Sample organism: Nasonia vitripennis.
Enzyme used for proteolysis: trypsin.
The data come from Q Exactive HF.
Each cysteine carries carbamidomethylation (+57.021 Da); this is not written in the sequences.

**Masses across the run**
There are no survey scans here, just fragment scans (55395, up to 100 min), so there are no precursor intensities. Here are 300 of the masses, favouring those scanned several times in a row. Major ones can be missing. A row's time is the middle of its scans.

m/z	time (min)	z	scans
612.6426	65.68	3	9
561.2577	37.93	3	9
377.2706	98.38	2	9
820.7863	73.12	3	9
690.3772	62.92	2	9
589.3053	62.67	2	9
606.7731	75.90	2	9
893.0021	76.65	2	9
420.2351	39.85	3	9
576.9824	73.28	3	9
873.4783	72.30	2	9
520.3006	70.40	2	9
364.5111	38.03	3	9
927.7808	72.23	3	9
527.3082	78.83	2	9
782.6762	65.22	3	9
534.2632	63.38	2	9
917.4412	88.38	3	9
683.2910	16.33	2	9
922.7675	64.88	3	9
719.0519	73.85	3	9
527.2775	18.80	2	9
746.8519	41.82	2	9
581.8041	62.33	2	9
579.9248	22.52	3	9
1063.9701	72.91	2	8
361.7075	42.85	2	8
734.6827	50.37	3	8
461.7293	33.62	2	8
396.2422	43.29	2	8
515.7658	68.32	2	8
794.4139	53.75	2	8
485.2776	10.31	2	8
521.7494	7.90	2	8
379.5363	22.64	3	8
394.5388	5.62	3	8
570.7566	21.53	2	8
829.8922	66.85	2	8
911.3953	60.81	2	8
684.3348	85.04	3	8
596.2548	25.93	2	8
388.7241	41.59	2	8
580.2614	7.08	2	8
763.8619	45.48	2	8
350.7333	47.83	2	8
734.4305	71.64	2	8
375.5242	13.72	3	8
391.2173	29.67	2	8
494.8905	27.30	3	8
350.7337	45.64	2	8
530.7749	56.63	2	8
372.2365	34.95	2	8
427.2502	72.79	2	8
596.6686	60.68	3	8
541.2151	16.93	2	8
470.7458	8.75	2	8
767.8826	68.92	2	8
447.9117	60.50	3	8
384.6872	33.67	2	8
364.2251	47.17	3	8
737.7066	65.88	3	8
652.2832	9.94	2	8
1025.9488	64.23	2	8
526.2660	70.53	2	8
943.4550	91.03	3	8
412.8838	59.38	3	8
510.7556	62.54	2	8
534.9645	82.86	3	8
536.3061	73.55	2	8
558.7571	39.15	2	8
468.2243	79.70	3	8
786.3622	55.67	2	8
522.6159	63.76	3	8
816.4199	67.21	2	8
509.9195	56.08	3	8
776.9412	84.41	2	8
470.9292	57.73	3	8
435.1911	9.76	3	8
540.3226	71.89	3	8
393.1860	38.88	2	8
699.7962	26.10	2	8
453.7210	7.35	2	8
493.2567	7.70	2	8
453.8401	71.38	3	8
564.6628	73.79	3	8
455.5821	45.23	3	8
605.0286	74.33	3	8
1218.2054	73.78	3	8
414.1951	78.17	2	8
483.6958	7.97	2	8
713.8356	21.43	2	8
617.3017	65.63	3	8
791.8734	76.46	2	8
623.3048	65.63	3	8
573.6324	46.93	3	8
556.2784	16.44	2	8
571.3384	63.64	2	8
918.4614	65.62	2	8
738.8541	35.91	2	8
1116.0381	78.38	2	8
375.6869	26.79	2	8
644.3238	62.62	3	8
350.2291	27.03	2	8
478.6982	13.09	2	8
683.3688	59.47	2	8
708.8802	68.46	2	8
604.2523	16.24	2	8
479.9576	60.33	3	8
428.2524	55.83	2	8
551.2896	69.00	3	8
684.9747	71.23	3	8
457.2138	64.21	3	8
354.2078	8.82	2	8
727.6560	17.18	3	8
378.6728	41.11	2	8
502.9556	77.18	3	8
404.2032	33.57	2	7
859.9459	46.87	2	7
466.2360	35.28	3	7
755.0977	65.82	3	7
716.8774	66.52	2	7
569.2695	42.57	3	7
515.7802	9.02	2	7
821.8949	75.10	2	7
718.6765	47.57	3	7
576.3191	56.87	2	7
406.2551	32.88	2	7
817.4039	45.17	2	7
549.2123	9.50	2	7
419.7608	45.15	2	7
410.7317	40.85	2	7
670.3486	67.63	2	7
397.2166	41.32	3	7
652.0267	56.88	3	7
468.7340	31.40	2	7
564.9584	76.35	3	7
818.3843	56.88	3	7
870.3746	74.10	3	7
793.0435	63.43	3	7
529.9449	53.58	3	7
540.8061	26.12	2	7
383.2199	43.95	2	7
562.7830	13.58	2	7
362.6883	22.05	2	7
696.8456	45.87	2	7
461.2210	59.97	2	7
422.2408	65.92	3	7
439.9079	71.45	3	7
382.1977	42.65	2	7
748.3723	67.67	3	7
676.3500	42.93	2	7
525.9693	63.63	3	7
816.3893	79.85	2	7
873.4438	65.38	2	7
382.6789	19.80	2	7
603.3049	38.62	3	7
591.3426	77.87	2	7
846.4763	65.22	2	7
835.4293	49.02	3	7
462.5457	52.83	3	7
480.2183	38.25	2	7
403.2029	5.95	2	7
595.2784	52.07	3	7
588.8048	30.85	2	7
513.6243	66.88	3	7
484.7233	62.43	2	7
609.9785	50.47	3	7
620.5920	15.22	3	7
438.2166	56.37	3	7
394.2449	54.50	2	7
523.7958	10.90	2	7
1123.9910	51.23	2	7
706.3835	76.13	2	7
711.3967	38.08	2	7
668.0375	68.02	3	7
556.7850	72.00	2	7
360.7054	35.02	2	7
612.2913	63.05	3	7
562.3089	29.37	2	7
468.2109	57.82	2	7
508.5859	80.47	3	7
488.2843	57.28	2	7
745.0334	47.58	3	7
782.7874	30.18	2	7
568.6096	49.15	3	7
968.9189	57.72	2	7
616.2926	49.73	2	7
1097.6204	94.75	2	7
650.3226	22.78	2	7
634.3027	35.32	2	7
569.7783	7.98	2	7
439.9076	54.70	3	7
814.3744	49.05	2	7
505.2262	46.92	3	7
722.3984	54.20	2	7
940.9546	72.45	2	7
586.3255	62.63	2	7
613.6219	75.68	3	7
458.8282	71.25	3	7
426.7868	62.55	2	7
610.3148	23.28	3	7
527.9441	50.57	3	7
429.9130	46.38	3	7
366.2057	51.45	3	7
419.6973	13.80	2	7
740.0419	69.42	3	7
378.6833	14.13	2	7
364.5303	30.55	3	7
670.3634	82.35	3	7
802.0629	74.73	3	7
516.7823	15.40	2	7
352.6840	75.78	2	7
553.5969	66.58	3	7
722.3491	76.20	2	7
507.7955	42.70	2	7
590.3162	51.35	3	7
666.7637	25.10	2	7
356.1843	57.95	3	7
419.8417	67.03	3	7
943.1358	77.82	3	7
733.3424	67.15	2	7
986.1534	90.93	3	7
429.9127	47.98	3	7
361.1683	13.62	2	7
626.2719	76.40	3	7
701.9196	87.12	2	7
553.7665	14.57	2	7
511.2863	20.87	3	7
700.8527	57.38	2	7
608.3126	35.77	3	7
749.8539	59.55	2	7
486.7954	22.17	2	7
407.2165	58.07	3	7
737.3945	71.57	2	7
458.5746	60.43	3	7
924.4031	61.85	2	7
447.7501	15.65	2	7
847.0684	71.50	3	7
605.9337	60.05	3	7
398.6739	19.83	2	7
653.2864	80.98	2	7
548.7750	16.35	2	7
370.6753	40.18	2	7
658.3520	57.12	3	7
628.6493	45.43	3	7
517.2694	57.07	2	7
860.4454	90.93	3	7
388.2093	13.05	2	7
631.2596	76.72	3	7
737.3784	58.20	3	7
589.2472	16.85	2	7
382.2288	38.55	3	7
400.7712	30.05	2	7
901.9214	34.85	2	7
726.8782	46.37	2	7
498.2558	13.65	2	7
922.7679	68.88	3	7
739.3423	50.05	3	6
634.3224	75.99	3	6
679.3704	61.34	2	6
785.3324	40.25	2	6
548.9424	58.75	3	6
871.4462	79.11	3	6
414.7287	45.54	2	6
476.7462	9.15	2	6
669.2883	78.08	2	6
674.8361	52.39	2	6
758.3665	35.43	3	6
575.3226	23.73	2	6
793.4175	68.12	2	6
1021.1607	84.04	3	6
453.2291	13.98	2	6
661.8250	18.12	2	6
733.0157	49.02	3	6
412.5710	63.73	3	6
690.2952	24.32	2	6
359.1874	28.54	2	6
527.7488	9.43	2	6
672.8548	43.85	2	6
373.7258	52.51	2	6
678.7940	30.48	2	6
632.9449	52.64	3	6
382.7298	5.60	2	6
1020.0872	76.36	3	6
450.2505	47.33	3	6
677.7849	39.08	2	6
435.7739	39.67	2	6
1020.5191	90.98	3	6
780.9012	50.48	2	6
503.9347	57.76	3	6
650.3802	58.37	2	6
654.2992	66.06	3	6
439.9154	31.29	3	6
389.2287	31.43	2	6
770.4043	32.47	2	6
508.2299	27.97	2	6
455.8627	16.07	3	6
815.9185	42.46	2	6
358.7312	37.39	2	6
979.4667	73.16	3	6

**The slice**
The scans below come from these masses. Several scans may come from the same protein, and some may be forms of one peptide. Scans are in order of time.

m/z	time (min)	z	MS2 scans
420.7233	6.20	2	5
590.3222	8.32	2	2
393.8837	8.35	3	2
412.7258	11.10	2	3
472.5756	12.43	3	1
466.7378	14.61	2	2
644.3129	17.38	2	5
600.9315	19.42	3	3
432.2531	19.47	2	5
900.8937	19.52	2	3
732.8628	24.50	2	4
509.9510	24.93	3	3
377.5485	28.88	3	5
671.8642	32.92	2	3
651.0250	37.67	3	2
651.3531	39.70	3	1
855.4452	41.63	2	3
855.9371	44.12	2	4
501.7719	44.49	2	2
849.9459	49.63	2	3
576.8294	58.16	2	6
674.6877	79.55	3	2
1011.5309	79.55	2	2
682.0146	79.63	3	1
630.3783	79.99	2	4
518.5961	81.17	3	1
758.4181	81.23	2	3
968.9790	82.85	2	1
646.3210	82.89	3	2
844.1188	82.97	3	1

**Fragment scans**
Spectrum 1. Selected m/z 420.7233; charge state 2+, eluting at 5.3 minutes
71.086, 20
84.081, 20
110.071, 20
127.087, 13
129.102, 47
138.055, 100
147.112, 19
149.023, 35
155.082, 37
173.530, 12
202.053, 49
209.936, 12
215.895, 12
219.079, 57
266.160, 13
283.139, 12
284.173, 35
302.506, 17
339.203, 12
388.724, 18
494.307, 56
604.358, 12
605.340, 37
Best hit: AM[Oxidation]QPIHK
P(correct): 0.99
Alternatives: nothing close
Labelled peaks: 147.112 y1 | 284.173 y2 | 494.307 y4 | 219.079 b2 | 129.102 y1-H2O | 266.160 y2-H2O | 605.340 y5-NH3 | 155.082 b2-CH4SO | 283.139 b3-CH4SO | 388.724 p-CH4SO++ | 339.203 int(QPI) | 84.081 immonium K-NH3 | 110.071 immonium H

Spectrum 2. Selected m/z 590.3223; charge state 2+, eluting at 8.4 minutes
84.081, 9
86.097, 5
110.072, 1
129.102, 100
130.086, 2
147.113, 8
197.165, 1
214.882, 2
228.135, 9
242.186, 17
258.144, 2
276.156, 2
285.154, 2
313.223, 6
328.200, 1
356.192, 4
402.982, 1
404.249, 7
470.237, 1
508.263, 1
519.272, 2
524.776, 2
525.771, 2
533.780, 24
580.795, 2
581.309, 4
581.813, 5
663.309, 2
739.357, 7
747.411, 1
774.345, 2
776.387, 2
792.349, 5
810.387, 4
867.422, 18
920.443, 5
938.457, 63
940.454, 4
Best hit: IKAGAGYDKEK
P(correct): 0.99
Alternatives: nothing close
Labelled peaks: 147.113 y1 | 276.156 y2 | 404.249 y3 | 519.272 y4 | 739.357 y6 | 810.387 y7 | 867.422 y8 | 938.457 y9 | 533.780 y10++ | 242.186 b2 | 313.223 b3 | 776.387 b8 | 129.102 y1-H2O | 130.086 y1-NH3 | 258.144 y2-H2O | 920.443 y9-H2O | 524.776 y10-H2O++ | 508.263 b10-H2O++ | 581.309 p-H2O++ | 581.813 p-NH3++ | 328.200 int(KAGA) | 84.081 immonium K-NH3 | 86.097 immonium L/I

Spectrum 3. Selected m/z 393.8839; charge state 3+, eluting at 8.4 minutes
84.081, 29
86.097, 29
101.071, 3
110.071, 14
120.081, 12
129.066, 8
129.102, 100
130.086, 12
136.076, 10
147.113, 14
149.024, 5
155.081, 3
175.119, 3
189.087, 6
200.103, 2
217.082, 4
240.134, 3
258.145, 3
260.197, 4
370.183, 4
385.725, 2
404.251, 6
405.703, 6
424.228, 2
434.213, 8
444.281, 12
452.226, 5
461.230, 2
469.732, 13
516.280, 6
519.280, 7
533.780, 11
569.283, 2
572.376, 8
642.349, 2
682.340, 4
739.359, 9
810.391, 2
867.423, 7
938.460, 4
The same neutral mass as scan 2, at another charge and at about the same time. The peaks in common include scan 2's y1, y3, y4, y6, y7, y8, y9 and y10++.
Best hit: IKAGAGYDKEK
P(correct): 0.99
Alternatives: nothing close
Labelled peaks: 147.113 y1 | 404.251 y3 | 519.280 y4 | 682.340 y5 | 739.359 y6 | 370.183 y6++ | 810.391 y7 | 405.703 y7++ | 867.423 y8 | 434.213 y8++ | 938.460 y9 | 469.732 y9++ | 533.780 y10++ | 129.102 y1-H2O | 130.086 y1-NH3 | 258.145 y2-H2O | 200.103 int(AGA) | 84.081 immonium K-NH3 | 86.097 immonium L/I | 136.076 immonium Y

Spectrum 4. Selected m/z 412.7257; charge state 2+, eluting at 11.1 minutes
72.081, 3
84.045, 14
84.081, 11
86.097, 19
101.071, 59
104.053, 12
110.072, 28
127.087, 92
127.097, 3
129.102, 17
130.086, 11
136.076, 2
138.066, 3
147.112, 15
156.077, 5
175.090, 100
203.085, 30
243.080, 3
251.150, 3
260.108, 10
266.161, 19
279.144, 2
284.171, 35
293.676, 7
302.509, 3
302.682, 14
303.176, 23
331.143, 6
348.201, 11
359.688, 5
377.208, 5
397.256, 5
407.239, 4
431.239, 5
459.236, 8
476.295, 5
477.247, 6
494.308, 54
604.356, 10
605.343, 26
Relative to scan 1, this peptide measures about 16.00 Da lighter. The peaks in common include that scan's y1, y2 and y4. Moved by the same mass: that scan's b2 to 203.085.
Best hit: AMQPIHK
P(correct): 0.99
Alternatives: nothing close
Labelled peaks: 147.112 y1 | 284.171 y2 | 397.256 y3 | 494.308 y4 | 377.208 y6++ | 203.085 b2 | 331.143 b3 | 129.102 y1-H2O | 130.086 y1-NH3 | 266.161 y2-H2O | 476.295 y4-H2O | 605.343 y5-NH3 | 303.176 y5-NH3++ | 175.090 a2 | 251.150 int(IH) | 260.108 int(MQ) | 348.201 int(PIH) | 84.045 immonium Q-NH3 | 84.081 immonium K-NH3 | 86.097 immonium L/I | 101.071 immonium Q | 104.053 immonium M | 110.072 immonium H

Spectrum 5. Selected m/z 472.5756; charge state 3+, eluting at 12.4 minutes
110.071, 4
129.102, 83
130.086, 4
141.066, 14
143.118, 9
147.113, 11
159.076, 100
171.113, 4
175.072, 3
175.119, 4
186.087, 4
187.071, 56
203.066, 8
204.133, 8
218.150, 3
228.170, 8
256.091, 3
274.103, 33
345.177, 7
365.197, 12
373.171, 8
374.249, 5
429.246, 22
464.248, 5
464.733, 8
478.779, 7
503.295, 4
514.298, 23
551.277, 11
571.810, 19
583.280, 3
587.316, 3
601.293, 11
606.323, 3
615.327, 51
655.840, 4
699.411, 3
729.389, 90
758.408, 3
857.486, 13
Best hit: DASDAVKPEEARK
P(correct): 0.99
Alternatives: nothing close
Labelled peaks: 147.113 y1 | 374.249 y3 | 503.295 y4 | 729.389 y6 | 365.197 y6++ | 857.486 y7 | 429.246 y7++ | 478.779 y8++ | 514.298 y9++ | 571.810 y10++ | 615.327 y11++ | 187.071 b2 | 274.103 b3 | 129.102 y1-H2O | 130.086 y1-NH3 | 606.323 y11-H2O++ | 256.091 b3-H2O | 159.076 a2 | 143.118 int(AV-CO) | 171.113 int(AV) | 175.072 int(SD-CO) | 203.066 int(SD) | 228.170 int(VK) | 373.171 int(SDAV) | 583.280 int(PEEAR)

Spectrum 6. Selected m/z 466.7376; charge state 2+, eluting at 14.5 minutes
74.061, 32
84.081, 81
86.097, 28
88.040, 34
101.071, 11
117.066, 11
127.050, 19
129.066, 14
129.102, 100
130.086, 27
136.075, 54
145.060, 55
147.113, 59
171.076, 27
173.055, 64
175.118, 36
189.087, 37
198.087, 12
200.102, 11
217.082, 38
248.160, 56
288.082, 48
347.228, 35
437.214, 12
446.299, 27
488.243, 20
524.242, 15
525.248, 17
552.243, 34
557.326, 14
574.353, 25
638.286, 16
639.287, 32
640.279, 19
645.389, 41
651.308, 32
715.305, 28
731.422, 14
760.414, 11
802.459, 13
Best hit: DGDAQVVTK
P(correct): 0.99
Alternatives: nothing close
Labelled peaks: 147.113 y1 | 248.160 y2 | 347.228 y3 | 446.299 y4 | 574.353 y5 | 645.389 y6 | 760.414 y7 | 173.055 b2 | 288.082 b3 | 129.102 y1-H2O | 130.086 y1-NH3 | 557.326 y5-NH3 | 88.040 a1 | 145.060 a2 | 74.061 immonium T | 84.081 immonium K-NH3 | 101.071 immonium Q

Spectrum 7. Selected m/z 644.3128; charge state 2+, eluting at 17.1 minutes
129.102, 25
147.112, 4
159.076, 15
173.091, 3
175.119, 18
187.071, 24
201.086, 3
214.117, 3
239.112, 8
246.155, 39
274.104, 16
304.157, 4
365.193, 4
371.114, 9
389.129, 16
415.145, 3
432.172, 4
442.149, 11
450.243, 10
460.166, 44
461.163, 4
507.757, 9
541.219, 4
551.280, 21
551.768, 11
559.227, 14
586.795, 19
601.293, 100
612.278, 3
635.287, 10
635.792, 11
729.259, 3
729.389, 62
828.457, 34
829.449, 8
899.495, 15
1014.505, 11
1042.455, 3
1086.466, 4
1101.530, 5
Compared with scan 5, the neutral mass is about 128.09 Da lighter. Recurring here: scan 5's b2 and b3. Shifted by that mass, divided by the ion's charge: that scan's y3 to 246.155 (y2 here), y6 to 601.293 (y5 here), y7 to 729.389 (y6 here), y7++ to 365.193 (y6++ here), y9++ to 450.243 (y8++ here).
Best hit: DASDAVKPEEAR
P(correct): 0.99
Alternatives: nothing close
Labelled peaks: 175.119 y1 | 246.155 y2 | 601.293 y5 | 729.389 y6 | 365.193 y6++ | 828.457 y7 | 899.495 y8 | 450.243 y8++ | 1014.505 y9 | 507.757 y9++ | 551.280 y10++ | 586.795 y11++ | 187.071 b2 | 274.104 b3 | 389.129 b4 | 460.166 b5 | 559.227 b6 | 1042.455 b10 | 371.114 b4-H2O | 442.149 b5-H2O | 541.219 b6-H2O | 159.076 a2 | 432.172 a5 | 635.792 p-NH3++ | 173.091 int(EA-CO) | 201.086 int(EA)

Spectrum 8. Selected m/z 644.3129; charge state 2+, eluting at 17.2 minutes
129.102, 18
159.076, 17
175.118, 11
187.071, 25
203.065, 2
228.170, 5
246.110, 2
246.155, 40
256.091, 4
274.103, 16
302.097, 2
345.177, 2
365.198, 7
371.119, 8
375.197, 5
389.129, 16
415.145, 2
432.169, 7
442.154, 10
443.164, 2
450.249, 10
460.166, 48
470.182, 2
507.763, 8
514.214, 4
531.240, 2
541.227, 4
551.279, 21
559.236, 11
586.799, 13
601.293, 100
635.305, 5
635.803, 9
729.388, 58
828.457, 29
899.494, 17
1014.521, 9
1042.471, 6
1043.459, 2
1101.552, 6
Same precursor as scan 7 and at about the same time. Recurring here: scan 7's y6++, y7, y8, y8++, y9, y9++, y10++ and y11++.
Best hit: DASDAVKPEEAR
P(correct): 0.99
Alternatives: nothing close
Labelled peaks: 175.118 y1 | 246.155 y2 | 375.197 y3 | 601.293 y5 | 729.388 y6 | 365.198 y6++ | 828.457 y7 | 899.494 y8 | 450.249 y8++ | 1014.521 y9 | 507.763 y9++ | 1101.552 y10 | 551.279 y10++ | 586.799 y11++ | 187.071 b2 | 274.103 b3 | 389.129 b4 | 460.166 b5 | 559.236 b6 | 1042.471 b10 | 256.091 b3-H2O | 371.119 b4-H2O | 442.154 b5-H2O | 541.227 b6-H2O | 159.076 a2 | 246.110 a3 | 432.169 a5 | 531.240 a6 | 635.305 p-H2O++ | 635.803 p-NH3++ | 203.065 int(SD) | 228.170 int(VK)

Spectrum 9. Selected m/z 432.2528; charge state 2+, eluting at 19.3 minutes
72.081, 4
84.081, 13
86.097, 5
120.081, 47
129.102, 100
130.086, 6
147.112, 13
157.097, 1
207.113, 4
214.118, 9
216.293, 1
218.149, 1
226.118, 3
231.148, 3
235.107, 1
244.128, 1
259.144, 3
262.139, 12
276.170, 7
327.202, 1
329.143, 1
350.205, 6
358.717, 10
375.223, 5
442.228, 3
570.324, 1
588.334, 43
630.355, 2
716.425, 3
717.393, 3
Best hit: FKGGVLDK
P(correct): 0.99
Alternatives: nothing close
Labelled peaks: 147.112 y1 | 262.139 y2 | 375.223 y3 | 588.334 y6 | 716.425 y7 | 358.717 y7++ | 276.170 b2 | 717.393 b7 | 129.102 y1-H2O | 130.086 y1-NH3 | 244.128 y2-H2O | 570.324 y6-H2O | 350.205 y7-NH3++ | 259.144 b2-NH3 | 157.097 int(GV) | 214.118 int(GGV) | 327.202 int(GGVL) | 72.081 immonium V | 84.081 immonium K-NH3 | 86.097 immonium L/I | 120.081 immonium F

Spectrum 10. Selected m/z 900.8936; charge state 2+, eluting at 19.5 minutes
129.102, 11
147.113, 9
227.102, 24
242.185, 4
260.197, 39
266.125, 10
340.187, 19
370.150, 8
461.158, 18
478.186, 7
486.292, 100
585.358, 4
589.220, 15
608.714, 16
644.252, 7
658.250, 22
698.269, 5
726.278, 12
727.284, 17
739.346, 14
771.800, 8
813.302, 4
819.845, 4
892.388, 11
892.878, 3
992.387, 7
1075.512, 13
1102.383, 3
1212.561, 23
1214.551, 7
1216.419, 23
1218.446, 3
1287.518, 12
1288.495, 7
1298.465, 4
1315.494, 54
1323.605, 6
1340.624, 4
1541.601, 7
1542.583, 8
Best hit: YCHQHSCENVPEIK
P(correct): 0.99
Alternatives: nothing close
Labelled peaks: 147.113 y1 | 260.197 y2 | 486.292 y4 | 585.358 y5 | 1075.512 y9 | 1212.561 y10 | 1340.624 y11 | 739.346 y12++ | 461.158 b3 | 589.220 b4 | 726.278 b5 | 813.302 b6 | 1102.383 b8 | 1216.419 b9 | 608.714 b9++ | 1315.494 b10 | 658.250 b10++ | 1541.601 b12 | 129.102 y1-H2O | 242.185 y2-H2O | 1323.605 y11-NH3 | 1298.465 b10-NH3 | 698.269 b11-NH3++ | 892.388 p-NH3++ | 227.102 int(PE) | 266.125 int(HQ) | 340.187 int(PEI)

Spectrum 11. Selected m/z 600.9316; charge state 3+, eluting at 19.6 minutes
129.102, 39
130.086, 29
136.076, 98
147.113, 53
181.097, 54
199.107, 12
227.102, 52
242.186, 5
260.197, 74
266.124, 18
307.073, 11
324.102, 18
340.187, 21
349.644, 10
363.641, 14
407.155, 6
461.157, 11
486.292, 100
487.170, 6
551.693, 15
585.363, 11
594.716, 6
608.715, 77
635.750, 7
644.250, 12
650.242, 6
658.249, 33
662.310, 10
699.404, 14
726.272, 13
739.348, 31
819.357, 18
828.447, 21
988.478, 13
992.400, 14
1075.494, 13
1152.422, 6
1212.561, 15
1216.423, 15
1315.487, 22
The same neutral mass as scan 10, at another charge and at about the same time. Recurring here: scan 10's b10++, y1, y2, y4, y5, y9, y10 and y12++.
Best hit: YCHQHSCENVPEIK
P(correct): 0.99
Alternatives: nothing close
Labelled peaks: 147.113 y1 | 260.197 y2 | 486.292 y4 | 585.363 y5 | 699.404 y6 | 828.447 y7 | 988.478 y8 | 1075.494 y9 | 1212.561 y10 | 739.348 y12++ | 819.357 y13++ | 324.102 b2 | 461.157 b3 | 726.272 b5 | 363.641 b5++ | 407.155 b6++ | 487.170 b7++ | 551.693 b8++ | 1216.423 b9 | 608.715 b9++ | 1315.487 b10 | 658.249 b10++ | 129.102 y1-H2O | 130.086 y1-NH3 | 242.186 y2-H2O | 662.310 y11-NH3++ | 199.107 int(PE-CO) | 227.102 int(PE) | 266.124 int(HQ) | 340.187 int(PEI) | 136.076 immonium Y

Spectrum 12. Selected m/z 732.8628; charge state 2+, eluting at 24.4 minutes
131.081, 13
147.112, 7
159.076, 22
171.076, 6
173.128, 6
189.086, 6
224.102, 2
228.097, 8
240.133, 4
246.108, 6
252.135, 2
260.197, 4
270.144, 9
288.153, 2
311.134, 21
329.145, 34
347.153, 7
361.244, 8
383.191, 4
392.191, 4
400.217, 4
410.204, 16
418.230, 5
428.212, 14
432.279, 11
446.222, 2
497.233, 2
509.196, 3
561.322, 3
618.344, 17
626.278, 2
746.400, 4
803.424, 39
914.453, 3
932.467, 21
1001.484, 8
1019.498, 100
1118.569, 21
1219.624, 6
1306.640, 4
Best hit: SASTVSEGQGEATLK
P(correct): 0.99
Alternatives: nothing close
Labelled peaks: 147.112 y1 | 260.197 y2 | 361.244 y3 | 432.279 y4 | 561.322 y5 | 618.344 y6 | 746.400 y7 | 803.424 y8 | 932.467 y9 | 1019.498 y10 | 1118.569 y11 | 1219.624 y12 | 1306.640 y13 | 159.076 b2 | 246.108 b3 | 347.153 b4 | 446.222 b5 | 914.453 y9-H2O | 1001.484 y10-H2O | 228.097 b3-H2O | 329.145 b4-H2O | 428.212 b5-H2O | 131.081 a2 | 418.230 a5 | 171.076 int(ST-H2O) | 189.086 int(ST) | 270.144 int(STV-H2O) | 288.153 int(STV)

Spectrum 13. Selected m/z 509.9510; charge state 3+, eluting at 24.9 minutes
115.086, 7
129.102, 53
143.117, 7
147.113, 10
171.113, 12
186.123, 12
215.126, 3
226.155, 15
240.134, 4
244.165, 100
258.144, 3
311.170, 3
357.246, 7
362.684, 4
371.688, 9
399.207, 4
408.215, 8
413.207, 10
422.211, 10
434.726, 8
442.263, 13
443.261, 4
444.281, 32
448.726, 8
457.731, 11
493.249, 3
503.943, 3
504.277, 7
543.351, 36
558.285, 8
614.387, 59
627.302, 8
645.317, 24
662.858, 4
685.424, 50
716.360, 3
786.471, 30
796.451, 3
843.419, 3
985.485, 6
Best hit: GKKEDSPTAAVSLPK
P(correct): 0.99
Alternatives: nothing close
Labelled peaks: 147.113 y1 | 244.165 y2 | 357.246 y3 | 444.281 y4 | 543.351 y5 | 614.387 y6 | 685.424 y7 | 786.471 y8 | 442.263 y9++ | 186.123 b2 | 443.261 b4 | 558.285 b5 | 645.317 b6 | 371.688 b7++ | 843.419 b8 | 422.211 b8++ | 457.731 b9++ | 985.485 b10 | 493.249 b10++ | 129.102 y1-H2O | 226.155 y2-H2O | 662.858 y13-H2O++ | 627.302 b6-H2O | 362.684 b7-H2O++ | 413.207 b8-H2O++ | 448.726 b9-H2O++ | 503.943 p-H2O+++ | 504.277 p-NH3+++ | 143.117 int(AV-CO) | 171.113 int(AV) | 240.134 int(KE-H2O) | 258.144 int(KE)

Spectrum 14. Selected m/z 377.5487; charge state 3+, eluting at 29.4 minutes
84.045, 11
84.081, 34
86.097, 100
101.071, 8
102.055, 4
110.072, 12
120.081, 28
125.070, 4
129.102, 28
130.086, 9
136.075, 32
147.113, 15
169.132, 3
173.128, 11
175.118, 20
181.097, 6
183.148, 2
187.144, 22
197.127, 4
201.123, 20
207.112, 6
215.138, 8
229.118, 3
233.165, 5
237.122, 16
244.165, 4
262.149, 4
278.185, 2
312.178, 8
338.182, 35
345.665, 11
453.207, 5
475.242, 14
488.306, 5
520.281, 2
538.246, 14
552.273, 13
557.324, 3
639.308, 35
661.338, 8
Best hit: KDILSVYHR
P(correct): 0.99
Alternatives: nothing close
Labelled peaks: 175.118 y1 | 312.178 y2 | 475.242 y3 | 661.338 y5 | 557.324 b5 | 84.081 immonium K-NH3 | 86.097 immonium L/I | 110.072 immonium H | 136.075 immonium Y

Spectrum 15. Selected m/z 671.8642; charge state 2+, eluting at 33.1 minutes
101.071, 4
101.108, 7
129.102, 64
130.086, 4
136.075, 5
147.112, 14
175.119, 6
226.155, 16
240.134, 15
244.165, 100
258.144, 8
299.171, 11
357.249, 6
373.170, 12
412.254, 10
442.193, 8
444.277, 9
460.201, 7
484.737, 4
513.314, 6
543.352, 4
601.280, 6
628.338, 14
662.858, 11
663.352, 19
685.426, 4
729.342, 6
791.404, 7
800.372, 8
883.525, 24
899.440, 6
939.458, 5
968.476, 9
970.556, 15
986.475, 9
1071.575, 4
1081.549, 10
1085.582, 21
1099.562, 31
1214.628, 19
Compared with scan 13, the neutral mass is about 185.12 Da lighter. Recurring here: that scan's y1, y2, y3, y4, y5 and y7. Shifted by that mass: that scan's b4 to 258.144 (b2 here), b5 to 373.170 (b3 here), b6 to 460.201 (b4 here), b10 to 800.372 (b8 here).
Best hit: KEDSPTAAVSLPK
P(correct): 0.99
Alternatives: nothing close
Labelled peaks: 147.112 y1 | 244.165 y2 | 357.249 y3 | 444.277 y4 | 543.352 y5 | 685.426 y7 | 883.525 y9 | 970.556 y10 | 1085.582 y11 | 1214.628 y12 | 258.144 b2 | 373.170 b3 | 460.201 b4 | 729.342 b7 | 800.372 b8 | 899.440 b9 | 986.475 b10 | 1099.562 b11 | 129.102 y1-H2O | 130.086 y1-NH3 | 226.155 y2-H2O | 240.134 b2-H2O | 442.193 b4-H2O | 968.476 b10-H2O | 484.737 b10-H2O++ | 1081.549 b11-H2O | 101.108 a1 | 662.858 p-H2O++ | 663.352 p-NH3++

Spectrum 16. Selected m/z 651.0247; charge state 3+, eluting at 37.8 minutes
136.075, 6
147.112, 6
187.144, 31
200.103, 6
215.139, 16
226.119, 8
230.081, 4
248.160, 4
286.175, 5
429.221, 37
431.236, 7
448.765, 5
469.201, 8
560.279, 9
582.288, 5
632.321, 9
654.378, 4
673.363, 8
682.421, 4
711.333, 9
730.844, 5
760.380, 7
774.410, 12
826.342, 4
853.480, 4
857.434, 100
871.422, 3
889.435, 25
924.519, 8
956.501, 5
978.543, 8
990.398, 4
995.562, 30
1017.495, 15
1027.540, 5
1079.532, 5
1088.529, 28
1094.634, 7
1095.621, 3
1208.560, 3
Best hit: LKNVQVNGAAVPQQDLEK
P(correct): 0.90
Alternatives: nothing close
Labelled peaks: 147.112 y1 | 632.321 y5 | 760.380 y6 | 857.434 y7 | 429.221 y7++ | 956.501 y8 | 1027.540 y9 | 682.421 b6 | 853.480 b8 | 924.519 b9 | 995.562 b10 | 1094.634 b11 | 978.543 b10-NH3 | 200.103 int(GAA) | 226.119 int(PQ) | 469.201 int(PQQD) | 582.288 int(PQQDL) | 711.333 int(PQQDLE)
Probably co-isolated: TLAQDTLEANAR [z=2] - 215.139 b2 | 286.175 b3 | 431.236 y4 | 560.279 y5 | 673.363 y6 | 774.410 y7 | 889.435 y8 | 1017.495 y9 | 1088.529 y10

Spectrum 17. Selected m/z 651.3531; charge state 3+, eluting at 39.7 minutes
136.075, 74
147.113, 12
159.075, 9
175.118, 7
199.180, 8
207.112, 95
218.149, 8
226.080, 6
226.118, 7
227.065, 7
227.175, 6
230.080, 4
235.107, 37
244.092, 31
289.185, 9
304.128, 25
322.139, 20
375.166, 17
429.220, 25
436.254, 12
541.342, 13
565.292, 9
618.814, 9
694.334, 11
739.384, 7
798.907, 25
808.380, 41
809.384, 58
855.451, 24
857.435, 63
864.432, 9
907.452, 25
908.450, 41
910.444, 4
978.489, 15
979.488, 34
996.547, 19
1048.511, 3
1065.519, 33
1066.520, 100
Best hit: LKNVQVN[Deamidated]GAAVPQQDLEK
P(correct): 0.40
Alternatives: LKN[Deamidated]VQVNGAAVPQQDLEK - 0.05
The site of the modification is ambiguous.
Labelled peaks for the leading candidate: 147.113 y1 | 857.435 y7 | 429.220 y7++ | 798.907 y15++ | 996.547 b10

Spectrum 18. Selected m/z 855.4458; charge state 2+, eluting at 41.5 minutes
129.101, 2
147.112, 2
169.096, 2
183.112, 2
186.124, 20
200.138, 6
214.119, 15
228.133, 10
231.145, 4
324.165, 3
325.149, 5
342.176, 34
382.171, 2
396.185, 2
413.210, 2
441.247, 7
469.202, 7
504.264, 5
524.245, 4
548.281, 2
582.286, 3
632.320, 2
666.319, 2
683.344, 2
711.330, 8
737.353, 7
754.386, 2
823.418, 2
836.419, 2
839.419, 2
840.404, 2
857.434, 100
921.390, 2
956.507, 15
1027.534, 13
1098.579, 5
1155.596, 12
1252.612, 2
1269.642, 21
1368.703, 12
Relative to scan 16, this peptide measures about 241.18 Da lighter. Recurring here: that scan's y1, y5, y7, y8 and y9. Shifted by that mass: that scan's b6 to 441.247 (b4 here), b9 to 683.344 (b7 here), b10 to 754.386 (b8 here).
Best hit: NVQVNGAAVPQQDLEK
P(correct): 0.99
Alternatives: nothing close
Labelled peaks: 147.112 y1 | 504.264 y4 | 632.320 y5 | 857.434 y7 | 956.507 y8 | 1027.534 y9 | 1098.579 y10 | 1155.596 y11 | 1269.642 y12 | 1368.703 y13 | 214.119 b2 | 342.176 b3 | 441.247 b4 | 683.344 b7 | 754.386 b8 | 129.101 y1-H2O | 839.419 y7-H2O | 840.404 y7-NH3 | 1252.612 y12-NH3 | 324.165 b3-H2O | 325.149 b3-NH3 | 666.319 b7-NH3 | 737.353 b8-NH3 | 836.419 b9-NH3 | 186.124 a2 | 200.138 int(VQ-CO) | 228.133 int(VQ) | 469.202 int(PQQD) | 582.286 int(PQQDL) | 711.330 int(PQQDLE)

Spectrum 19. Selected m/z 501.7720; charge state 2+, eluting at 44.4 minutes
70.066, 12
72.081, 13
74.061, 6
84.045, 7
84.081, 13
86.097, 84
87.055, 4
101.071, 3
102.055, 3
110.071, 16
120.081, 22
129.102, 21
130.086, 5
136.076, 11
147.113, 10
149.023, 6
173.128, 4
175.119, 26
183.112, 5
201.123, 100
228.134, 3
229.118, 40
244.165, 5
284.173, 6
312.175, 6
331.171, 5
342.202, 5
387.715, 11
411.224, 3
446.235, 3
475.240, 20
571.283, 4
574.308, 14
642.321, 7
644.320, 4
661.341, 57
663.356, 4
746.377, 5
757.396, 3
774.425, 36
Compared with scan 14, this peptide measures about 128.09 Da lighter. The peaks in common include that scan's y1, y2, y3 and y5.
Best hit: DILSVYHR
P(correct): 0.99
Alternatives: nothing close
Labelled peaks: 175.119 y1 | 312.175 y2 | 475.240 y3 | 574.308 y4 | 661.341 y5 | 331.171 y5++ | 774.425 y6 | 387.715 y6++ | 229.118 b2 | 342.202 b3 | 644.320 y5-NH3 | 757.396 y6-NH3 | 411.224 b4-H2O | 201.123 a2 | 72.081 immonium V | 86.097 immonium L/I | 110.071 immonium H | 136.076 immonium Y

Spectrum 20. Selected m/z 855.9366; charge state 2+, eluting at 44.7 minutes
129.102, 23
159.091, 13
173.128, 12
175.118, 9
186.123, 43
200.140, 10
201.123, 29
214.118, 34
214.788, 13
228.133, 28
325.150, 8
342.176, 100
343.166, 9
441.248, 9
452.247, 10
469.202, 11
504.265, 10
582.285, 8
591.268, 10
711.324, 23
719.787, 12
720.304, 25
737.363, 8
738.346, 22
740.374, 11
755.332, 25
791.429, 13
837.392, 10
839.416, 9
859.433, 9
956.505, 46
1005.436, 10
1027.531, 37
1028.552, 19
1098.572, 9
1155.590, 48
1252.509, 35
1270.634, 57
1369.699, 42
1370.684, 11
Relative to scan 18, the neutral mass is about 0.98 Da heavier. The peaks in common include scan 18's b2, b3, b4, y4, y8, y9, y10 and y11. Shifted by that mass: that scan's y12 to 1270.634, y13 to 1369.699.
Best hit: NVQVN[Deamidated]GAAVPQQDLEK
P(correct): 0.99
Alternatives: nothing close
Labelled peaks: 504.265 y4 | 956.505 y8 | 1027.531 y9 | 1098.572 y10 | 1155.590 y11 | 1270.634 y12 | 1369.699 y13 | 214.118 b2 | 342.176 b3 | 441.248 b4 | 129.102 y1-H2O | 839.416 y7-H2O | 740.374 y14-H2O++ | 325.150 b3-NH3 | 737.363 b8-H2O | 738.346 b8-NH3 | 186.123 a2 | 200.140 int(VQ-CO) | 228.133 int(VQ) | 469.202 int(PQQD) | 582.285 int(PQQDL) | 711.324 int(PQQDLE)

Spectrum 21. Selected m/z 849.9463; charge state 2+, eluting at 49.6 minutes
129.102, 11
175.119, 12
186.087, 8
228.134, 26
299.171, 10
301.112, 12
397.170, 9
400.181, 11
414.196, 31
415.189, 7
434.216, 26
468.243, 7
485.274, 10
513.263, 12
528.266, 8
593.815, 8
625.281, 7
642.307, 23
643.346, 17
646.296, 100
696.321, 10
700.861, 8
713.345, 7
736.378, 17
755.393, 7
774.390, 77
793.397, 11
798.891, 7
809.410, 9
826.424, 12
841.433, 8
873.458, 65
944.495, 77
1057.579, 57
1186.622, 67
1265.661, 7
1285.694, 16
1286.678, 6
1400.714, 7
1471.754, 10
Best hit: LNADVELAVKPDCVR
P(correct): 0.99
Alternatives: nothing close
Labelled peaks: 175.119 y1 | 434.216 y3 | 646.296 y5 | 774.390 y6 | 873.458 y7 | 944.495 y8 | 1057.579 y9 | 1186.622 y10 | 593.815 y10++ | 1285.694 y11 | 643.346 y11++ | 1400.714 y12 | 700.861 y12++ | 1471.754 y13 | 736.378 y13++ | 793.397 y14++ | 228.134 b2 | 299.171 b3 | 414.196 b4 | 513.263 b5 | 642.307 b6 | 755.393 b7 | 826.424 b8 | 1265.661 b12 | 713.345 b13++ | 397.170 b4-NH3 | 625.281 b6-NH3 | 809.410 b8-NH3 | 841.433 p-NH3++ | 186.087 int(NA) | 301.112 int(NAD) | 400.181 int(NADV)

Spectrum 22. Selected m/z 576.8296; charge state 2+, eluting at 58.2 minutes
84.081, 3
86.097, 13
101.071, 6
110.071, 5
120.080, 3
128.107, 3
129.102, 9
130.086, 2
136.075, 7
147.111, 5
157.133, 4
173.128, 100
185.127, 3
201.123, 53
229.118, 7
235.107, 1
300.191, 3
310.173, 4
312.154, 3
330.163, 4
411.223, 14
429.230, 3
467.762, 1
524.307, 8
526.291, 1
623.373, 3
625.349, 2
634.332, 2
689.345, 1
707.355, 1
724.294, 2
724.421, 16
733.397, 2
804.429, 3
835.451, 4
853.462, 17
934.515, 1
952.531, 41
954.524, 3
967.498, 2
Best hit: TVVETVLTYK
P(correct): 0.99
Alternatives: nothing close
Labelled peaks: 147.111 y1 | 310.173 y2 | 411.223 y3 | 524.307 y4 | 623.373 y5 | 724.421 y6 | 853.462 y7 | 952.531 y8 | 201.123 b2 | 300.191 b3 | 429.230 b4 | 129.102 y1-H2O | 130.086 y1-NH3 | 835.451 y7-H2O | 934.515 y8-H2O | 467.762 y8-H2O++ | 173.128 a2 | 229.118 int(VE) | 312.154 int(VET-H2O) | 330.163 int(VET) | 84.081 immonium K-NH3 | 86.097 immonium L/I | 136.075 immonium Y

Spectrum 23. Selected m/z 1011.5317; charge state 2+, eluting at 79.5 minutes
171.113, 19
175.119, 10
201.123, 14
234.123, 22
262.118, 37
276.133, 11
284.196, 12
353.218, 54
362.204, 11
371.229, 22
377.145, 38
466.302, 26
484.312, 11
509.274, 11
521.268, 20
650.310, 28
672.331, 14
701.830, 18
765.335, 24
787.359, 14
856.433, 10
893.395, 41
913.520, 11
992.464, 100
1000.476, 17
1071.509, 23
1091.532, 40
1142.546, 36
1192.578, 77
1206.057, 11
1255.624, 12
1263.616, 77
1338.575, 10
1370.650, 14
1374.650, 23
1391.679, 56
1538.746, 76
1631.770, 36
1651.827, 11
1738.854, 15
Best hit: AVISLFQATVVQDEGSTTR
P(correct): 0.99
Alternatives: nothing close
Labelled peaks: 175.119 y1 | 521.268 y5 | 650.310 y6 | 765.335 y7 | 893.395 y8 | 992.464 y9 | 1091.532 y10 | 1192.578 y11 | 1263.616 y12 | 1391.679 y13 | 1538.746 y14 | 1651.827 y15 | 1738.854 y16 | 171.113 b2 | 284.196 b3 | 371.229 b4 | 484.312 b5 | 1374.650 y13-NH3 | 353.218 b4-H2O | 466.302 b5-H2O | 913.520 b9-H2O | 201.123 int(IS) | 276.133 int(FQ)

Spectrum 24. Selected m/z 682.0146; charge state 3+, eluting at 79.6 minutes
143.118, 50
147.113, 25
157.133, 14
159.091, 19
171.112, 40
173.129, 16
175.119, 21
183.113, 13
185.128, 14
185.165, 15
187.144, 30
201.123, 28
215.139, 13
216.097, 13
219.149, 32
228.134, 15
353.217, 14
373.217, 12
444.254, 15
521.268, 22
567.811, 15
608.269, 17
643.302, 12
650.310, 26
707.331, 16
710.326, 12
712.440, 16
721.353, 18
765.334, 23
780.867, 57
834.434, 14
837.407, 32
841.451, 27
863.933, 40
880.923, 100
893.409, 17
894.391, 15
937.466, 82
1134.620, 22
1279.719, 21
Best hit: unidentified

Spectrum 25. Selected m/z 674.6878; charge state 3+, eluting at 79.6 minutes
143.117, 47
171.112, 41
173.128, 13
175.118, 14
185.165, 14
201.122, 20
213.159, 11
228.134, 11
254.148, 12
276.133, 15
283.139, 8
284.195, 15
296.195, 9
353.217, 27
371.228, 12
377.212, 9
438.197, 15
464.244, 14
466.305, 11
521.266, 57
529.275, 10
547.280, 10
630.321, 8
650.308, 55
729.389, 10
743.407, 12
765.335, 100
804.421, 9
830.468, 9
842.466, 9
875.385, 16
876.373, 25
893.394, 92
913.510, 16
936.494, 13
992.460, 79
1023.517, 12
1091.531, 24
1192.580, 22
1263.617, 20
The same neutral mass as scan 23, at another charge and at about the same time. Recurring here: that scan's y5, y6, y7, y8, y9, y10, y11 and y12.
Best hit: AVISLFQATVVQDEGSTTR
P(correct): 0.99
Alternatives: nothing close
Labelled peaks: 175.118 y1 | 377.212 y3 | 464.244 y4 | 521.266 y5 | 650.308 y6 | 765.335 y7 | 893.394 y8 | 992.460 y9 | 1091.531 y10 | 1192.580 y11 | 1263.617 y12 | 171.112 b2 | 284.195 b3 | 371.228 b4 | 830.468 b8 | 875.385 y8-H2O | 876.373 y8-NH3 | 438.197 y8-H2O++ | 353.217 b4-H2O | 466.305 b5-H2O | 913.510 b9-H2O | 143.117 a2 | 173.128 int(IS-CO) | 185.165 int(VI-CO) | 201.122 int(IS) | 213.159 int(VI) | 228.134 int(VQ) | 276.133 int(FQ)

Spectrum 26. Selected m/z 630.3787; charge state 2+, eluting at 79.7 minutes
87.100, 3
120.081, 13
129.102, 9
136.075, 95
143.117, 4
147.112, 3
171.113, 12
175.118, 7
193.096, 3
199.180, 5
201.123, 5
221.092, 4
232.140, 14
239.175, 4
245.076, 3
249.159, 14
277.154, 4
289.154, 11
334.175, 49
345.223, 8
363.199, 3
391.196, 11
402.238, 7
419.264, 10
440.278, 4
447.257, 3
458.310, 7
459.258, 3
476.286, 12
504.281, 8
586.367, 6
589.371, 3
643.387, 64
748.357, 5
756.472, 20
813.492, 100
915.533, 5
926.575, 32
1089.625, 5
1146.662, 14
Best hit: IGYLGIGQIIGR
P(correct): 0.99
Alternatives: nothing close
Labelled peaks: 175.118 y1 | 232.140 y2 | 345.223 y3 | 458.310 y4 | 586.367 y5 | 643.387 y6 | 756.472 y7 | 813.492 y8 | 926.575 y9 | 1146.662 y11 | 171.113 b2 | 334.175 b3 | 447.257 b4 | 504.281 b5 | 915.533 b9 | 143.117 a2 | 419.264 a4 | 476.286 a5 | 193.096 int(GY-CO) | 221.092 int(GY) | 249.159 int(YL-CO) | 277.154 int(YL) | 391.196 int(GYLG) | 136.075 immonium Y

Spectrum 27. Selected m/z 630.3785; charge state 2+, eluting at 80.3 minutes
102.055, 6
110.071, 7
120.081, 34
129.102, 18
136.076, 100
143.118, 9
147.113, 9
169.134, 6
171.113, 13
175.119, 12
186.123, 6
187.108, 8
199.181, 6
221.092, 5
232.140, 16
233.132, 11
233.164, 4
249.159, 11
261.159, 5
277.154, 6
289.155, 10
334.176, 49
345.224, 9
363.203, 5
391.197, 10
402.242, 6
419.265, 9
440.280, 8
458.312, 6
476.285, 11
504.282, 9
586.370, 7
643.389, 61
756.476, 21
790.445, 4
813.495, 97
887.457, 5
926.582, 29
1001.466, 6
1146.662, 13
The same precursor as scan 26. Shared peaks include that scan's y3, y4, y5, y6, y7, y8, y9 and y11.
Best hit: IGYLGIGQIIGR
P(correct): 0.99
Alternatives: nothing close
Labelled peaks: 175.119 y1 | 232.140 y2 | 345.224 y3 | 458.312 y4 | 586.370 y5 | 643.389 y6 | 756.476 y7 | 813.495 y8 | 926.582 y9 | 1146.662 y11 | 171.113 b2 | 334.176 b3 | 504.282 b5 | 143.118 a2 | 476.285 a5 | 221.092 int(GY) | 249.159 int(YL-CO) | 277.154 int(YL) | 391.197 int(GYLG) | 136.076 immonium Y

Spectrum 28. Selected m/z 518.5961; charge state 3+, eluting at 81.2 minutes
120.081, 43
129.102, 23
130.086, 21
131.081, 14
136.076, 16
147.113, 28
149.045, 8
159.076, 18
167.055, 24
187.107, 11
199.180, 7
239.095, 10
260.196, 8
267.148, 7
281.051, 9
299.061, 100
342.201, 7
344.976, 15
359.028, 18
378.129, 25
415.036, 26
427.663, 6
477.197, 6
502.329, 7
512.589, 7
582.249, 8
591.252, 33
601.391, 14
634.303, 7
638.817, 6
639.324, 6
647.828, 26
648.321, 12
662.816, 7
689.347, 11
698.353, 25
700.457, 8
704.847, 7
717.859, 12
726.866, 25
Best hit: TGTGEAAEVVVELIK, carrying a calcium ion in place of two protons (+37.947 Da) at an undetermined site
P(correct): 0.90
Alternatives: nothing close
Labelled peaks: 147.113 y1 | 260.196 y2 | 502.329 y4 | 601.391 y5 | 700.457 y6 | 647.828 y12++ | 698.353 y13++ | 726.866 y14++ | 159.076 b2 | 129.102 y1-H2O | 130.086 y1-NH3 | 638.817 y12-H2O++ | 639.324 y12-NH3++ | 689.347 y13-H2O++ | 717.859 y14-H2O++ | 131.081 a2 | 512.589 p-H2O+++ | 342.201 int(VEL)

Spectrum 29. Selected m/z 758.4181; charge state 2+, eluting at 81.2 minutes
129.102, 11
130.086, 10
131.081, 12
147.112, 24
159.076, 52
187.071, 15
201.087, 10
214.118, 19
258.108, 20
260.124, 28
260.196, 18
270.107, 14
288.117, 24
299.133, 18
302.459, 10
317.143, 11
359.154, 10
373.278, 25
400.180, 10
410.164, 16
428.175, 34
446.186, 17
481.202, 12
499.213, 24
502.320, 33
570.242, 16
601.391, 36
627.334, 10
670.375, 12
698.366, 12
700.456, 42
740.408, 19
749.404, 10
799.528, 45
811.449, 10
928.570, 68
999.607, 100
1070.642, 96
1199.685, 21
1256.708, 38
Against scan 28, the neutral mass is about 37.94 Da lighter. The peaks in common include scan 28's b2, y1, y2, y4, y5 and y6.
Best hit: TGTGEAAEVVVELIK
P(correct): 0.99
Alternatives: nothing close
Labelled peaks: 147.112 y1 | 260.196 y2 | 373.278 y3 | 502.320 y4 | 601.391 y5 | 700.456 y6 | 799.528 y7 | 928.570 y8 | 999.607 y9 | 1070.642 y10 | 1199.685 y11 | 1256.708 y12 | 159.076 b2 | 260.124 b3 | 317.143 b4 | 446.186 b5 | 129.102 y1-H2O | 130.086 y1-NH3 | 670.375 y13-H2O++ | 299.133 b4-H2O | 428.175 b5-H2O | 499.213 b6-H2O | 131.081 a2 | 749.404 p-H2O++ | 187.071 int(GE) | 201.087 int(EA) | 258.108 int(GEA) | 270.107 int(TGE-H2O) | 288.117 int(TGE) | 359.154 int(TGEA)

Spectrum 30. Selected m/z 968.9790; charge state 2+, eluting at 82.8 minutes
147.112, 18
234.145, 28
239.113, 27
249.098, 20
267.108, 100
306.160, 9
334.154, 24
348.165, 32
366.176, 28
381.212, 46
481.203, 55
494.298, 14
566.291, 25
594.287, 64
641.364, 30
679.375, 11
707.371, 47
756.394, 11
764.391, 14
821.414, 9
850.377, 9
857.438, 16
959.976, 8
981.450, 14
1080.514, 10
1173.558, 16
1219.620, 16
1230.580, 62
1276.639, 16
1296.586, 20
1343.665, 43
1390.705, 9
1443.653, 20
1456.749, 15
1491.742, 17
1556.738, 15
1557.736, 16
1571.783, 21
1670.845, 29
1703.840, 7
Best hit: HEVDILGGCVTDFIFSK
P(correct): 0.99
Alternatives: nothing close
Labelled peaks: 147.112 y1 | 234.145 y2 | 381.212 y3 | 494.298 y4 | 641.364 y5 | 756.394 y6 | 857.438 y7 | 1173.558 y10 | 1230.580 y11 | 1343.665 y12 | 1456.749 y13 | 1571.783 y14 | 1670.845 y15 | 267.108 b2 | 366.176 b3 | 481.203 b4 | 594.287 b5 | 707.371 b6 | 764.391 b7 | 821.414 b8 | 981.450 b9 | 1080.514 b10 | 1296.586 b12 | 1443.653 b13 | 1556.738 b14 | 249.098 b2-H2O | 348.165 b3-H2O | 239.113 a2 | 566.291 a5 | 679.375 a6 | 959.976 p-H2O++ | 1557.736 b14 isotope

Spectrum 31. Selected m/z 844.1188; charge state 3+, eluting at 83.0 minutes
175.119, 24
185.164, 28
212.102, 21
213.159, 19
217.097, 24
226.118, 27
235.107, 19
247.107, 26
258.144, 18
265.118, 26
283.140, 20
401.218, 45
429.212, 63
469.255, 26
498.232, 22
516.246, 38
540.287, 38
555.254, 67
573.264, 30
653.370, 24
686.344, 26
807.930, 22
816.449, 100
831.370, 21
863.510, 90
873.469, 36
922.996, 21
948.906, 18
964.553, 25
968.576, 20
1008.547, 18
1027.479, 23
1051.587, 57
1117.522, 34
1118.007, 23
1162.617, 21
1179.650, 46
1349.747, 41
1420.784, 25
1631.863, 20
Best hit: [Gln->pyro-Glu]-QGLFSGIVNPNAGIQSTPIIAGHQK
P(correct): 0.99
Alternatives: nothing close
Labelled peaks: 469.255 y4 | 540.287 y5 | 653.370 y6 | 863.510 y8 | 964.553 y9 | 1051.587 y10 | 1179.650 y11 | 1349.747 y13 | 1420.784 y14 | 1631.863 y16 | 816.449 y16++ | 873.469 y17++ | 922.996 y18++ | 429.212 b4 | 516.246 b5 | 573.264 b6 | 686.344 b7 | 258.144 y2-NH3 | 1162.617 y11-NH3 | 807.930 y16-NH3++ | 265.118 b3-NH3 | 498.232 b5-H2O | 555.254 b6-H2O | 401.218 a4 | 185.164 int(IV-CO) | 212.102 int(NP) | 213.159 int(IV) | 217.097 int(FS-H2O) | 235.107 int(FS) | 283.140 int(PNA)

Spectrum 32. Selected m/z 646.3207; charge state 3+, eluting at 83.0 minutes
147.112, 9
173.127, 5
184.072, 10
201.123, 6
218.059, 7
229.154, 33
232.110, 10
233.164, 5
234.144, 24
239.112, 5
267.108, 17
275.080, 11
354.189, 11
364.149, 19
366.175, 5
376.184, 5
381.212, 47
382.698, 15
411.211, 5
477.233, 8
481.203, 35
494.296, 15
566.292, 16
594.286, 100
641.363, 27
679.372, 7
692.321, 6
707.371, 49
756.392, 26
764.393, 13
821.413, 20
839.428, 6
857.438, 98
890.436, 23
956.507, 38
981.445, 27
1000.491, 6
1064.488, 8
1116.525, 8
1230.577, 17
Same neutral mass as scan 30, in a different charge state and at about the same time. Recurring here: that scan's y1, y2, y3, y4, y5, y6, y7 and y11.
Best hit: HEVDILGGCVTDFIFSK
P(correct): 0.99
Alternatives: nothing close
Labelled peaks: 147.112 y1 | 234.144 y2 | 381.212 y3 | 494.296 y4 | 641.363 y5 | 756.392 y6 | 857.438 y7 | 956.507 y8 | 1230.577 y11 | 267.108 b2 | 366.175 b3 | 481.203 b4 | 594.286 b5 | 707.371 b6 | 354.189 b6++ | 764.393 b7 | 382.698 b7++ | 821.413 b8 | 411.211 b8++ | 981.445 b9 | 839.428 y7-H2O | 239.112 a2 | 566.292 a5 | 679.372 a6 | 173.127 int(VT-CO) | 201.123 int(VT) | 218.059 int(GC) | 275.080 int(GGC) | 364.149 int(TDF) | 376.184 int(DFI) | 477.233 int(TDFI)

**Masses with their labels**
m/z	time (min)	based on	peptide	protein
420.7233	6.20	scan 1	AM[Oxidation]QPIHK	Apolipophorins (A0A7M7G5E8)
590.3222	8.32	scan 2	IKAGAGYDKEK	Apolipophorins (A0A7M7G5E8)
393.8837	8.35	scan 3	IKAGAGYDKEK	Apolipophorins (A0A7M7G5E8)
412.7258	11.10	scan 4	AMQPIHK	Apolipophorins (A0A7M7G5E8)
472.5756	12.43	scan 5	DASDAVKPEEARK	Apolipophorins (A0A7M7G5E8)
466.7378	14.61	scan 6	DGDAQVVTK	Apolipophorins (A0A7M7G5E8)
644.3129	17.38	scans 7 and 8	DASDAVKPEEAR	Apolipophorins (A0A7M7G5E8)
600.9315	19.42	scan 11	YCHQHSCENVPEIK	Apolipophorins (A0A7M7G5E8)
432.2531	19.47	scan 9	FKGGVLDK	Apolipophorins (A0A7M7G5E8)
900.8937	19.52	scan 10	YCHQHSCENVPEIK	Apolipophorins (A0A7M7G5E8)
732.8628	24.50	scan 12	SASTVSEGQGEATLK	Apolipophorins (A0A7M7G5E8)
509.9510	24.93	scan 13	GKKEDSPTAAVSLPK	Apolipophorins (A0A7M7G5E8)
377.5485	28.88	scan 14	KDILSVYHR	Apolipophorins (A0A7M7G5E8)
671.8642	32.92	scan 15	KEDSPTAAVSLPK	Apolipophorins (A0A7M7G5E8)
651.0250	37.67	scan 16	LKNVQVNGAAVPQQDLEK	Apolipophorins (A0A7M7G5E8)
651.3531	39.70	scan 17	LKNVQVN[Deamidated]GAAVPQQDLEK (only a guess)	Apolipophorins (A0A7M7G5E8), if the peptide is right
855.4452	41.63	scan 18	NVQVNGAAVPQQDLEK	Apolipophorins (A0A7M7G5E8)
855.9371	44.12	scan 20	NVQVN[Deamidated]GAAVPQQDLEK	Apolipophorins (A0A7M7G5E8)
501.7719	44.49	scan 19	DILSVYHR	Apolipophorins (A0A7M7G5E8)
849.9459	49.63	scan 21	LNADVELAVKPDCVR	Apolipophorins (A0A7M7G5E8)
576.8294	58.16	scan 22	TVVETVLTYK	Apolipophorins (A0A7M7G5E8)
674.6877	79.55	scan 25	AVISLFQATVVQDEGSTTR	Apolipophorins (A0A7M7G5E8)
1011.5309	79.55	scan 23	AVISLFQATVVQDEGSTTR	Apolipophorins (A0A7M7G5E8)
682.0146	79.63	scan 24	not assigned	-
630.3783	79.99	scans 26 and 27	IGYLGIGQIIGR	Apolipophorins (A0A7M7G5E8)
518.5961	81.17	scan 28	TGTGEAAEVVVELIK + a calcium ion in place of two protons (+37.947 Da) (site open)	Apolipophorins (A0A7M7G5E8)
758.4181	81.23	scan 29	TGTGEAAEVVVELIK	Apolipophorins (A0A7M7G5E8)
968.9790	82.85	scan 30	HEVDILGGCVTDFIFSK	Apolipophorins (A0A7M7G5E8)
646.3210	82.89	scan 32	HEVDILGGCVTDFIFSK	Apolipophorins (A0A7M7G5E8)
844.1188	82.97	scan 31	[Gln->pyro-Glu]-QGLFSGIVNPNAGIQSTPIIAGHQK	Apolipophorins (A0A7M7G5E8)

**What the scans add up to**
- Scans 1, 2, 3, 4, 5, 6, 7, 8, 9, 10, 11, 12, 13, 14, 15, 16, 18, 19, 20, 21, 22, 23, 25, 26, 27, 28, 29, 30, 31 and 32: 21 peptides of Apolipophorins (100120378, A0A7M7G5E8). These scans cover residues 56-85, 89-106, 138-182, 197-221, 226-233, 254-278, 299-318, 332-351, 363-377 and 419-444 of its 3385 residues. Scan 17 may belong here too.